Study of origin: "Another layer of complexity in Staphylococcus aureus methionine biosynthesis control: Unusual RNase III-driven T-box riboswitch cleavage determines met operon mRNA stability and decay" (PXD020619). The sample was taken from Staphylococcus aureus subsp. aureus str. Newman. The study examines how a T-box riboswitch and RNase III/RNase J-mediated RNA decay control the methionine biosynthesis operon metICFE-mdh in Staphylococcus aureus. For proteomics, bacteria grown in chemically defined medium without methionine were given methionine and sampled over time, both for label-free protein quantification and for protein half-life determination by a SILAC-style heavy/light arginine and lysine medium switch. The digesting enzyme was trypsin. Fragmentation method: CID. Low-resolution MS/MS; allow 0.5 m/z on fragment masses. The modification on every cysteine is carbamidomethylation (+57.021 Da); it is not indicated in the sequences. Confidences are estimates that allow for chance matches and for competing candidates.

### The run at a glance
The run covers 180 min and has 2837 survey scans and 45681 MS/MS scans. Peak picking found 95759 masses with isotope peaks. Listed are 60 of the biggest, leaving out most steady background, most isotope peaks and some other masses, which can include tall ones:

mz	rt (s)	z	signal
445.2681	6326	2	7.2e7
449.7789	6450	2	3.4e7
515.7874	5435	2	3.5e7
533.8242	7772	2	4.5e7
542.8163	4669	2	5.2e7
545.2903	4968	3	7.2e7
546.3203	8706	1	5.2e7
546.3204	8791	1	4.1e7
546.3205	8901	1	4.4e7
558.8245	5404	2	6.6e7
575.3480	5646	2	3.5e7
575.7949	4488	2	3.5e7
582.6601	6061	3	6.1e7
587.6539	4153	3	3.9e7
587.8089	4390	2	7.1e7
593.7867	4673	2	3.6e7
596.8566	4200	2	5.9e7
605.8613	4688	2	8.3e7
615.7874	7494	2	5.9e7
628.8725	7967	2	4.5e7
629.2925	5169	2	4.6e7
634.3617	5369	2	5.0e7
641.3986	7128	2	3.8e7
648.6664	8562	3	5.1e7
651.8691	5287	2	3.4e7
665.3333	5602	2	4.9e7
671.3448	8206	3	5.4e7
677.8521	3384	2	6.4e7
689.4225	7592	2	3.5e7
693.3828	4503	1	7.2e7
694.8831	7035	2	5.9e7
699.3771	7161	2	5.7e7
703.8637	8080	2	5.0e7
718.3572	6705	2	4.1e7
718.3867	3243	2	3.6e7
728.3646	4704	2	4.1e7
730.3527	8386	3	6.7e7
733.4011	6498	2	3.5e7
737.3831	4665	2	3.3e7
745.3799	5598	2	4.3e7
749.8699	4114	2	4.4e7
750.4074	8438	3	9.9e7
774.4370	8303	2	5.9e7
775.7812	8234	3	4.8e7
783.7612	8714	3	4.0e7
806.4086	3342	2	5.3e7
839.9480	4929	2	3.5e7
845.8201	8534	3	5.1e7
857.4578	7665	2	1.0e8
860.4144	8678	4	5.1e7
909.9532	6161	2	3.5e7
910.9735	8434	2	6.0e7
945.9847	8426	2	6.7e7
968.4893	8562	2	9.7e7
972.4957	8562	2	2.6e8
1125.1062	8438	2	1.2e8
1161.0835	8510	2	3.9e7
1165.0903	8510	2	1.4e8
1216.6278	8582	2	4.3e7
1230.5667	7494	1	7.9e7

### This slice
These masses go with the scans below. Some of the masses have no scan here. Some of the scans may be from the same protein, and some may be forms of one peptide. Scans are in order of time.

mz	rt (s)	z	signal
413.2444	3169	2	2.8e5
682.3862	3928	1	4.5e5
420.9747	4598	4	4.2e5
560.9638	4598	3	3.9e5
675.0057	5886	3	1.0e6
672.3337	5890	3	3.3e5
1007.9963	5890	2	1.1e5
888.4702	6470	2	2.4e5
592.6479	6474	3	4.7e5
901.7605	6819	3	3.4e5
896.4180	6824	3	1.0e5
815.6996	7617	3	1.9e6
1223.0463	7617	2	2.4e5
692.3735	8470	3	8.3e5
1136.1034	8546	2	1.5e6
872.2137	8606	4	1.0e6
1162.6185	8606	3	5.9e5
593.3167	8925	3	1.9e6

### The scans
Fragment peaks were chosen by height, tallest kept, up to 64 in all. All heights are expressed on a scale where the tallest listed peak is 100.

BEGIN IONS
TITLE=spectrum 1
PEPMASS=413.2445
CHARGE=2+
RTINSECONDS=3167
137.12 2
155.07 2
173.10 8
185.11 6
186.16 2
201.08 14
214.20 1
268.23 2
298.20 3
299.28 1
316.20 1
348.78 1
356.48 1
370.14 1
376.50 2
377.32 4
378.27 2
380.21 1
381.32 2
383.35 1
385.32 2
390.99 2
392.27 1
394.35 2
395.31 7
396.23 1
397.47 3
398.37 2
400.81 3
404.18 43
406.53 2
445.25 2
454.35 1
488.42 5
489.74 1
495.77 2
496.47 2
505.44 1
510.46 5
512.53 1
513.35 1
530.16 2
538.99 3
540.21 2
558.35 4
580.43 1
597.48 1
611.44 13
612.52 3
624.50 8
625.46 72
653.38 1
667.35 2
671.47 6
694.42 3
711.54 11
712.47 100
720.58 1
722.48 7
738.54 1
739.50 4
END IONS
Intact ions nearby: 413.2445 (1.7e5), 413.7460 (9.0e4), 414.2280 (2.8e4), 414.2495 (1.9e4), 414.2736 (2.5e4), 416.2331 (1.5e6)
Fragment assignments: 381.32: y3 +ILK[Label:13C(6)15N(2)] | 510.46: y4 +E | 625.46: y5 +D | 712.47: y6 +S | 201.08: b2 +IS | 558.35: b5 +DEI | 671.47: b6 +L | 694.42: y6-H2O | 298.20: b3-H2O | 173.10: a2 | 404.18: parent-H2O^2
Candidate peptides:
- ISDEILK[Label:13C(6)15N(2)], 99%
Source protein: Isoleucine--tRNA ligase (ileS, A6QG93)

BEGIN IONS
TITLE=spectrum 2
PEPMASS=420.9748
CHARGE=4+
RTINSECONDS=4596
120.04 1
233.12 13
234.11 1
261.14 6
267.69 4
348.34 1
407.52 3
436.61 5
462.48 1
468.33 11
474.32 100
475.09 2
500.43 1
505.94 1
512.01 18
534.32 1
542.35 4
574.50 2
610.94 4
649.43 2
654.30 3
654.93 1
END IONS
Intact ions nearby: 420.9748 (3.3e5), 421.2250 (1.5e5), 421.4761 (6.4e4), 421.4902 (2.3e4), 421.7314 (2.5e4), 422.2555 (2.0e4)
Fragment assignments: 267.69: y5^2 | 542.35: y10^2 | 610.94: y11^2 +H | 407.52: y11^3 | 654.30: y12^2 +S | 436.61: y12^3 | 474.32: y13^3 +L | 512.01: y14^3 +L | 261.14: b2 +FL | 468.33: y13-H2O^3 | 233.12: a2
Candidate peptides:
- FLLSHGFVMDGEGK[Label:13C(6)15N(2)]K[Label:13C(6)15N(2)], 99%
Source protein: Isoleucine--tRNA ligase (ileS, A6QG93)

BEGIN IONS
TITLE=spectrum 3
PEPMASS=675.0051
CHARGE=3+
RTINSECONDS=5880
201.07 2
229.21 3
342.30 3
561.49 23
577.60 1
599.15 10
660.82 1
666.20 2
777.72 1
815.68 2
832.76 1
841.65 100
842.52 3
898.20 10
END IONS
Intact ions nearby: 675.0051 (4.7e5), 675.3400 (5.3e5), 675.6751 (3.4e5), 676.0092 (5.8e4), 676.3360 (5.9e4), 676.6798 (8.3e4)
Fragment assignments: 561.49: y5 | 841.65: y16^2 | 898.20: y17^2 +L | 599.15: y17^3 | 229.21: b2 +DL | 342.30: b3 +L
Candidate peptides:
- DLLPEGFTHPGSPNGTFTK[Label:13C(6)15N(2)], 60%
Source protein: Isoleucine--tRNA ligase (ileS, A6QG93), if the peptide is right

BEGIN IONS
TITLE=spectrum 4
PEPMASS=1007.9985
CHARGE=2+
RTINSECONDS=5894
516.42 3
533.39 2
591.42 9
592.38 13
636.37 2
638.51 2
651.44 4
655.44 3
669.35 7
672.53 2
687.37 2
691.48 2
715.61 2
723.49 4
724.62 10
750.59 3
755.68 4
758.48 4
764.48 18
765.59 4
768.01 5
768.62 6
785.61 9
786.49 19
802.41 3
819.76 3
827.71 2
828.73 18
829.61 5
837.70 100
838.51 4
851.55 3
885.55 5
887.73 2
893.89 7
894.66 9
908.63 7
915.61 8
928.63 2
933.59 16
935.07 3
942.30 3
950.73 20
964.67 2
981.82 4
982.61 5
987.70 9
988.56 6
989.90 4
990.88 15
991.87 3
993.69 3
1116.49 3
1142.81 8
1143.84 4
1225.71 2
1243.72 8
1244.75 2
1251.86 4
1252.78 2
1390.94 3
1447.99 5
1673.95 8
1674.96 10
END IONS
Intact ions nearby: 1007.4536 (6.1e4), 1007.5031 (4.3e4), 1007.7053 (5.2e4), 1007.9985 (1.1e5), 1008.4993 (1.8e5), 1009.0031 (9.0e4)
Fragment assignments: 764.48: y7 | 851.55: y8 +S | 908.63: y9 +G | 1142.81: y11 +HP | 1243.72: y12 +T | 1390.94: y13 +F | 724.62: y14^2 +G | 1673.95: y16 +PE | 837.70: y16^2 | 950.73: y18^2 +LL | 1251.86: b12 | 987.70: y10-H2O | 1225.71: y12-H2O | 828.73: y16-H2O^2 | 982.61: a9 | 765.59: y7 13C | 1143.84: y11 13C | 1244.75: y12 13C | 1252.78: b12 13C | 1674.96: y16 13C
Candidate peptides:
- DLLPEGFTHPGSPNGTFTK, 99%
Source protein: Isoleucine--tRNA ligase (ileS, A6QG93)

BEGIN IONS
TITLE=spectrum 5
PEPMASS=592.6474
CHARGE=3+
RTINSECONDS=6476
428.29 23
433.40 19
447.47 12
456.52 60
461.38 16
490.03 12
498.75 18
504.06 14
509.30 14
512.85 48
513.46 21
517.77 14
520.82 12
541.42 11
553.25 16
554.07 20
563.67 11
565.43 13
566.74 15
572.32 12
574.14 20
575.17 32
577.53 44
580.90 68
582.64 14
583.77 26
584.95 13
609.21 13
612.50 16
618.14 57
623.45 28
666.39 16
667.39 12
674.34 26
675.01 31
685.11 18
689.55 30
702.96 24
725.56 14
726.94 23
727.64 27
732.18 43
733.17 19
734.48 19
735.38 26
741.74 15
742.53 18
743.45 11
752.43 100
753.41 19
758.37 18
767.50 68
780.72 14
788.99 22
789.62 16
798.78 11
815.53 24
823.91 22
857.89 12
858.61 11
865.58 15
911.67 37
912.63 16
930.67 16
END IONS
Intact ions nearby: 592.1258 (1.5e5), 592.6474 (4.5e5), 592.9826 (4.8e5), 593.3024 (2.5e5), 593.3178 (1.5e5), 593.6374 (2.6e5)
Fragment assignments: 509.30: y4 | 623.45: y5 +N | 752.43: y6 +E | 865.58: y7 +I | 433.40: y7^2 | 612.50: b5 | 725.56: b6 +L | 911.67: b8 +DA | 456.52: b8^2 | 512.85: b9^2 +I | 577.53: b10^2 +E | 685.11: b12^2 +NT | 815.53: b14^2 +NF | 753.41: y6 13C | 912.63: b8 13C
Candidate peptides:
- VRQDILDAIENTNFK, 99%
Source protein: Isoleucine--tRNA ligase (ileS, A6QG93)

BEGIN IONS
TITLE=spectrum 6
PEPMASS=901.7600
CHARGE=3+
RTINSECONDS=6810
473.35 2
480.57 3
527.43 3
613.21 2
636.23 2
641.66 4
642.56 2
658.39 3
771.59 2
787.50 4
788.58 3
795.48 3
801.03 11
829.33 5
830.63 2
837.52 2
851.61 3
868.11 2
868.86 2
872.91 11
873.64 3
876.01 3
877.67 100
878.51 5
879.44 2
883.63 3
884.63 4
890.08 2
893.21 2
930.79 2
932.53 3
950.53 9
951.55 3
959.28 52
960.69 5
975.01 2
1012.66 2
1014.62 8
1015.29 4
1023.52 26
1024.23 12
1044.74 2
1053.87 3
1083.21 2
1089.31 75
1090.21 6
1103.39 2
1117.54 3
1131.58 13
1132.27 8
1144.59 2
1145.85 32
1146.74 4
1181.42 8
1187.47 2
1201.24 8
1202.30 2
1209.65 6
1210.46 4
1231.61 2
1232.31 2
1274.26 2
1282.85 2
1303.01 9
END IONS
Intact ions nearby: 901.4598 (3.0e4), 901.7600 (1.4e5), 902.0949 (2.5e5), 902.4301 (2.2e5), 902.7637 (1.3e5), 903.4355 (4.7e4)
Fragment assignments: 877.67: y14^2 | 959.28: y15^2 +Y | 1023.52: y16^2 +E | 1089.31: y17^2 +M | 1209.65: y19^2 +QL | 1274.26: y20^2 +E | 1303.01: y21^2 +G | 527.43: b5 | 658.39: b6 +M | 787.50: b7 +E | 950.53: b8 +Y | 872.91: b15^2 | 801.03: y19-H2O^3 | 932.53: b8-H2O | 1145.85: y18^2 or y9 | 951.55: b8 13C
Candidate peptides:
- VGEQLMEYPPYDK[Label:13C(6)15N(2)]GEPFYAYYK[Label:13C(6)15N(2)], 99%
Source protein: Acetyltransferase, GNAT family protein (NWMN_1331, A0A0H3KGF0)

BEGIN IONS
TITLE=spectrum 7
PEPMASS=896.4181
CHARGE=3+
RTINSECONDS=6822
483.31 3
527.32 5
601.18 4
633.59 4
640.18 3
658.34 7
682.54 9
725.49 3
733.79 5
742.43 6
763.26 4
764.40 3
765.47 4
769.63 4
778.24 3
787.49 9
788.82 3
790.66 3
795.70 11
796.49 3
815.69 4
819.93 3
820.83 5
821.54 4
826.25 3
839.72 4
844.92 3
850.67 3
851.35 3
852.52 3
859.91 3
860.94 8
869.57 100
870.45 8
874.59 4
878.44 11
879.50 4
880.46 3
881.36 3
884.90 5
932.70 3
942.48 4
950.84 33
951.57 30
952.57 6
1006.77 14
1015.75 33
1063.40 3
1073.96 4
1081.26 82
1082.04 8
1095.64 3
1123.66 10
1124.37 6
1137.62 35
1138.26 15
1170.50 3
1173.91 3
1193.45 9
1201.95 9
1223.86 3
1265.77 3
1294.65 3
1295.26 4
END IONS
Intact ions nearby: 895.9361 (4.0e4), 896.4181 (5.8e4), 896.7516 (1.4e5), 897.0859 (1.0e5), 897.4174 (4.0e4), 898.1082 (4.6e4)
Against scan 6, the neutral mass is about 16.03 Da lighter. Shared peaks include scan 6's b6 and b7. Moved by the same mass, divided by the ion's charge: that scan's y14^2 to 869.57, y15^2 to 950.84, y16^2 to 1015.75, y17^2 to 1081.26, y19^2 to 1201.95.
Fragment assignments: 951.57: y7 | 1137.62: y9 +GE | 1265.77: y10 +K | 869.57: y14^2 | 950.84: y15^2 +Y | 1015.75: y16^2 +E | 1081.26: y17^2 +M | 1201.95: y19^2 +QL | 1294.65: y21^2 +GE | 658.34: b6 | 787.49: b7 +E | 1006.77: y16-H2O^2 | 795.70: b14-H2O^2 or y19-H2O^3 | 952.57: y7 13C
Candidate peptides:
- VGEQLMEYPPYDKGEPFYAYYK, 90%
Source protein: Acetyltransferase, GNAT family protein (NWMN_1331, A0A0H3KGF0)

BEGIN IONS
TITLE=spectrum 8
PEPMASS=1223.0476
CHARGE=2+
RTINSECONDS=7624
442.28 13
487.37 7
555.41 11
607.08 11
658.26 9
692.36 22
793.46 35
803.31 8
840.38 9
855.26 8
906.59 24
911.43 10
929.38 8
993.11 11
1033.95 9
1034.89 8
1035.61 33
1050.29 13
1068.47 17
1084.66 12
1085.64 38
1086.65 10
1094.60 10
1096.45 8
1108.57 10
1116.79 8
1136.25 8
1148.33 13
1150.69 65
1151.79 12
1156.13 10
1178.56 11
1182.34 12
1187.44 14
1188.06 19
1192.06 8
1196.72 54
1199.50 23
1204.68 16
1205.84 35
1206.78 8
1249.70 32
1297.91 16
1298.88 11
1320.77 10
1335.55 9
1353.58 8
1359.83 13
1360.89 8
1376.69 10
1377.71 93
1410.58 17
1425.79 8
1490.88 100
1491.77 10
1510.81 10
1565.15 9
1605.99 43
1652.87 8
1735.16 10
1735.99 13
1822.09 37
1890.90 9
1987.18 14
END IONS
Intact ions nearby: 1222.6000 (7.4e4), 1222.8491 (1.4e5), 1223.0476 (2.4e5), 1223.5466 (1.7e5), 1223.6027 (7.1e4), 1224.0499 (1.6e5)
Fragment assignments: 442.28: y3 +CPR[Label:13C(6)15N(4)] | 555.41: y4 +L | 692.36: y5 +H | 793.46: y6 +T | 906.59: y7 +L | 1035.61: y8 +E | 1150.69: y9 +D | 1249.70: y10 +V | 1320.77: y11 +A | 1377.71: y12 +G | 1490.88: y13 +L | 1605.99: y14 +D | 803.31: y14^2 | 1822.09: y16 +SE | 911.43: y16^2 | 993.11: y17^2 +Y | 1050.29: y18^2 +N | 840.38: b6 | 1068.47: b8 +DL | 1196.72: b10 +GA | 1410.58: b12 +VD | 1652.87: b14 +EL | 1890.90: b16 +TH | 1359.83: y12-H2O | 1108.57: b9-NH3 | 1178.56: b10-H2O | 1151.79: y9 13C | 1360.89: y12-H2O 13C | 1491.77: y13 13C
Candidate peptides:
- CWNYSEDLGAVDELTHLCPR[Label:13C(6)15N(4)], 99%
Source protein: Isoleucine--tRNA ligase (ileS, A6QG93)

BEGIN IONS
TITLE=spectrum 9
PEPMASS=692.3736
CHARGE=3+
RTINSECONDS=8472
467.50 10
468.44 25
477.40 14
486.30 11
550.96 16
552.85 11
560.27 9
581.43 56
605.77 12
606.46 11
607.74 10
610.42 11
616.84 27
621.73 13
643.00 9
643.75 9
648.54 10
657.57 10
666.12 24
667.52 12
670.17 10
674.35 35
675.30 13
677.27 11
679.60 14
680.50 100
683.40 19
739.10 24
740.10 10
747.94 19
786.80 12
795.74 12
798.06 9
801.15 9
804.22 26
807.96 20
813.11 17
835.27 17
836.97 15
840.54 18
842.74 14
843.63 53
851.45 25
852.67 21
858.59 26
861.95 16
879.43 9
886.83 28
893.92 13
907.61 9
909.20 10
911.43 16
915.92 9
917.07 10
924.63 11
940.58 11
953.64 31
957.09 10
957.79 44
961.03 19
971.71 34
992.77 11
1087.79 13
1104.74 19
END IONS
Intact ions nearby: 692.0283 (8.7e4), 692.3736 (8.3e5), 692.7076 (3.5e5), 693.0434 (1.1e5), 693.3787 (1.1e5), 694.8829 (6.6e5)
Fragment assignments: 468.44: y4 | 581.43: y5 +I | 680.50: y6 +V | 843.63: y7 +Y | 957.79: y8 +N | 1104.74: y9 +F | 552.85: y9^2 | 674.35: y11^2 +EL | 858.59: b8 | 971.71: b9 +L | 616.84: b11^2 +FN | 747.94: b13^2 +YV | 961.03: b17^2 | 610.42: b6-H2O | 840.54: b8-H2O | 953.64: b9-H2O | 486.30: b4 or b9^2 | 795.74: y14^2 or b14-H2O^2
Candidate peptides:
- EYK[Label:13C(6)15N(2)]GAATELFNYVIDVVK[Label:13C(6)15N(2)], 99%
Source protein: Acetyltransferase, GNAT family protein (NWMN_1331, A0A0H3KGF0)

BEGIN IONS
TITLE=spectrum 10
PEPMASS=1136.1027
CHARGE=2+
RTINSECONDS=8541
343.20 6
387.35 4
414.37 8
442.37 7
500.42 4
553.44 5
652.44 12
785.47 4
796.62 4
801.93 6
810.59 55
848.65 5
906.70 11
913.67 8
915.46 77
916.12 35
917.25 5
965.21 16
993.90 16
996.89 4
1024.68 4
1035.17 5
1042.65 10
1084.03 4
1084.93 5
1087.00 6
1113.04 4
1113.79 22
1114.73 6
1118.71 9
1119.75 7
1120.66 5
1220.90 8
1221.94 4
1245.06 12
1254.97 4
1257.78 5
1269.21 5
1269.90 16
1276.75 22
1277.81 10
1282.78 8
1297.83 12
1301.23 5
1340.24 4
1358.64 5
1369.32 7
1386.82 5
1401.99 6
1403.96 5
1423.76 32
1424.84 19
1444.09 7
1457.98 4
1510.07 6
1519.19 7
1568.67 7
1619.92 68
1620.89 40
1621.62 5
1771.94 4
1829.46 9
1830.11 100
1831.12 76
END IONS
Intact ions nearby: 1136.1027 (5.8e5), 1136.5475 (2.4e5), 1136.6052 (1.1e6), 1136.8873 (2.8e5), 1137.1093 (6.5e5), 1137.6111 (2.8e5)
Fragment assignments: 387.35: y3 +MTK[Label:13C(6)15N(2)] | 500.42: y4 +I | 913.67: y8 | 1042.65: y9 +E | 1113.79: y10 +A | 1276.75: y11 +Y | 1423.76: y12 +F | 1619.92: y14 +PV | 810.59: y14^2 | 1830.11: y16 +PL | 915.46: y16^2 | 965.21: y17^2 +V | 993.90: y18^2 +G | 343.20: b3 +VWG | 442.37: b4 +V | 652.44: b6 +PL | 848.65: b8 +PV | 1771.94: b16 | 1024.68: y9-H2O | 906.70: y16-H2O^2 | 414.37: a4 | 1114.73: y10 13C | 1277.81: y11 13C | 1424.84: y12 13C | 1620.89: y14 13C | 1831.12: y16 13C
Candidate peptides:
- VWGVPLPVFYAENGEIIMTK[Label:13C(6)15N(2)], 99%
Source protein: Isoleucine--tRNA ligase (ileS, A6QG93)

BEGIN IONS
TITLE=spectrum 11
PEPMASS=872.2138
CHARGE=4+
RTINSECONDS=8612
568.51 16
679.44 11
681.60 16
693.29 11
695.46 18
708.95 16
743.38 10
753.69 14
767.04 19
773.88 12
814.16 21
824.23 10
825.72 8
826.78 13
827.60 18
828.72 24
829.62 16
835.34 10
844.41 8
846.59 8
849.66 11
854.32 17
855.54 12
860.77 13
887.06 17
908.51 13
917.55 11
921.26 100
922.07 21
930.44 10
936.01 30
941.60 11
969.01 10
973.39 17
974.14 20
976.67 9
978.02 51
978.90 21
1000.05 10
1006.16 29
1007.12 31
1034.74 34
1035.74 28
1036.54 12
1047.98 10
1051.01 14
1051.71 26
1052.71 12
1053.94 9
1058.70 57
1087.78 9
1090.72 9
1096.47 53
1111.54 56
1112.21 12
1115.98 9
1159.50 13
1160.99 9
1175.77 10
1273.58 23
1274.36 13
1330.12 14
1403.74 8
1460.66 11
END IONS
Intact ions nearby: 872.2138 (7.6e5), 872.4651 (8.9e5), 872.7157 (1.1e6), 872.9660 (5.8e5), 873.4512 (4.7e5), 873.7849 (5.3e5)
Fragment assignments: 681.60: y6 | 941.60: y8 +LF | 921.26: y16^2 | 978.02: y17^2 +L | 1051.01: y18^2 +F | 1115.98: y19^2 +E | 1159.50: y20^2 +S | 1034.74: y27^3 | 1058.70: y28^3 +A | 767.04: b14^2 | 917.55: b17^2 +LTS | 936.01: b25^3 | 1111.54: b30^3
Candidate peptides:
- VTIASNDK[Label:13C(6)15N(2)]FNASEFLTSFDALHQLFIVSQVK[Label:13C(6)15N(2)], 99%
Source protein: Isoleucine--tRNA ligase (ileS, A6QG93)

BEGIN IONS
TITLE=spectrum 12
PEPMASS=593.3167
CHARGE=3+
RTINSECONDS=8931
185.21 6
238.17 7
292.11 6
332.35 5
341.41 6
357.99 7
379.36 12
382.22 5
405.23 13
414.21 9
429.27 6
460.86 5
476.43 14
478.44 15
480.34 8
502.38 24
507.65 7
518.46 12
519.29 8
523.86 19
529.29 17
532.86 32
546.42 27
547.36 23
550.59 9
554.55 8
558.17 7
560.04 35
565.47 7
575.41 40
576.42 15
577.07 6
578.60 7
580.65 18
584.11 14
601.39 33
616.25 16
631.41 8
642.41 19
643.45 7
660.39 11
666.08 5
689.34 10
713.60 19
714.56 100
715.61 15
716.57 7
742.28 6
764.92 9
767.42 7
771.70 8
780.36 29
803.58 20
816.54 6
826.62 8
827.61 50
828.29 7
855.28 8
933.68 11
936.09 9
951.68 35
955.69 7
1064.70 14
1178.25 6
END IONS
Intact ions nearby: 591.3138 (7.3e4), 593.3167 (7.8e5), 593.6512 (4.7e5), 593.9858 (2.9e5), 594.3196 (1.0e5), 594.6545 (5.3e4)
Fragment assignments: 502.38: y4 | 601.39: y5 +V | 714.56: y6 +L | 357.99: y6^2 | 827.61: y7 +I | 414.21: y7^2 | 955.69: y8 +Q | 478.44: y8^2 | 560.04: y9^2 +Y | 666.08: y11^2 +VL | 780.36: y13^2 +QT | 660.39: b6 | 951.68: b8 +YQ | 476.43: b8^2 | 1064.70: b9 +I | 532.86: b9^2 | 771.70: y13-H2O^2 | 529.29: b5-H2O | 642.41: b6-H2O | 523.86: b9-H2O^2 | 580.65: b10-H2O^2 | 803.58: b14-H2O^2 | 715.61: y6 13C
Candidate peptides:
- SMQTVLYQILVDMTK[Label:13C(6)15N(2)], 99%
Source protein: Isoleucine--tRNA ligase (ileS, A6QG93)

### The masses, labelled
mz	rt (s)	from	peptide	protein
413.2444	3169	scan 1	ISDEILK[Label:13C(6)15N(2)]	ileS
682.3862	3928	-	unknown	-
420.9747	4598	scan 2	FLLSHGFVMDGEGK[Label:13C(6)15N(2)]K[Label:13C(6)15N(2)]	ileS
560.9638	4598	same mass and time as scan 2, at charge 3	FLLSHGFVMDGEGK[Label:13C(6)15N(2)]K[Label:13C(6)15N(2)]	ileS
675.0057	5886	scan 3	DLLPEGFTHPGSPNGTFTK[Label:13C(6)15N(2)] (uncertain)	ileS, if the peptide is right
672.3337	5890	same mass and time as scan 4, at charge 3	DLLPEGFTHPGSPNGTFTK	ileS
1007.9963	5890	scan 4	DLLPEGFTHPGSPNGTFTK	ileS
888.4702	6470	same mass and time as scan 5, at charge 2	VRQDILDAIENTNFK	ileS
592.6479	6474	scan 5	VRQDILDAIENTNFK	ileS
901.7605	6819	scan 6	VGEQLMEYPPYDK[Label:13C(6)15N(2)]GEPFYAYYK[Label:13C(6)15N(2)]	Acetyltransferase, GNAT family protein (A0A0H3KGF0)
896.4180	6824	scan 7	VGEQLMEYPPYDKGEPFYAYYK	Acetyltransferase, GNAT family protein (A0A0H3KGF0)
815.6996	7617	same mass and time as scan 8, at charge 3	CWNYSEDLGAVDELTHLCPR[Label:13C(6)15N(4)]	ileS
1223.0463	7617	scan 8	CWNYSEDLGAVDELTHLCPR[Label:13C(6)15N(4)]	ileS
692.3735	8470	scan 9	EYK[Label:13C(6)15N(2)]GAATELFNYVIDVVK[Label:13C(6)15N(2)]	Acetyltransferase, GNAT family protein (A0A0H3KGF0)
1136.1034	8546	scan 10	VWGVPLPVFYAENGEIIMTK[Label:13C(6)15N(2)]	ileS
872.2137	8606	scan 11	VTIASNDK[Label:13C(6)15N(2)]FNASEFLTSFDALHQLFIVSQVK[Label:13C(6)15N(2)]	ileS
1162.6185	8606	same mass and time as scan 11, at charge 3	VTIASNDK[Label:13C(6)15N(2)]FNASEFLTSFDALHQLFIVSQVK[Label:13C(6)15N(2)]	ileS
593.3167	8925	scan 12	SMQTVLYQILVDMTK[Label:13C(6)15N(2)]	ileS

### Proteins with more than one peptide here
- Scans 1, 2, 4, 5, 8, 10, 11 and 12: 8 peptides of Isoleucine--tRNA ligase (ileS, A6QG93). These scans cover residues 419-433, 458-477, 502-520, 581-595, 633-639, 740-754, 829-859 and 889-908 of its 917 residues. Scan 3 may belong here too.
- Scans 6, 7 and 9: 2 peptides of Acetyltransferase, GNAT family protein (NWMN_1331, A0A0H3KGF0). These scans cover residues 97-114 and 144-165 of its 169 residues.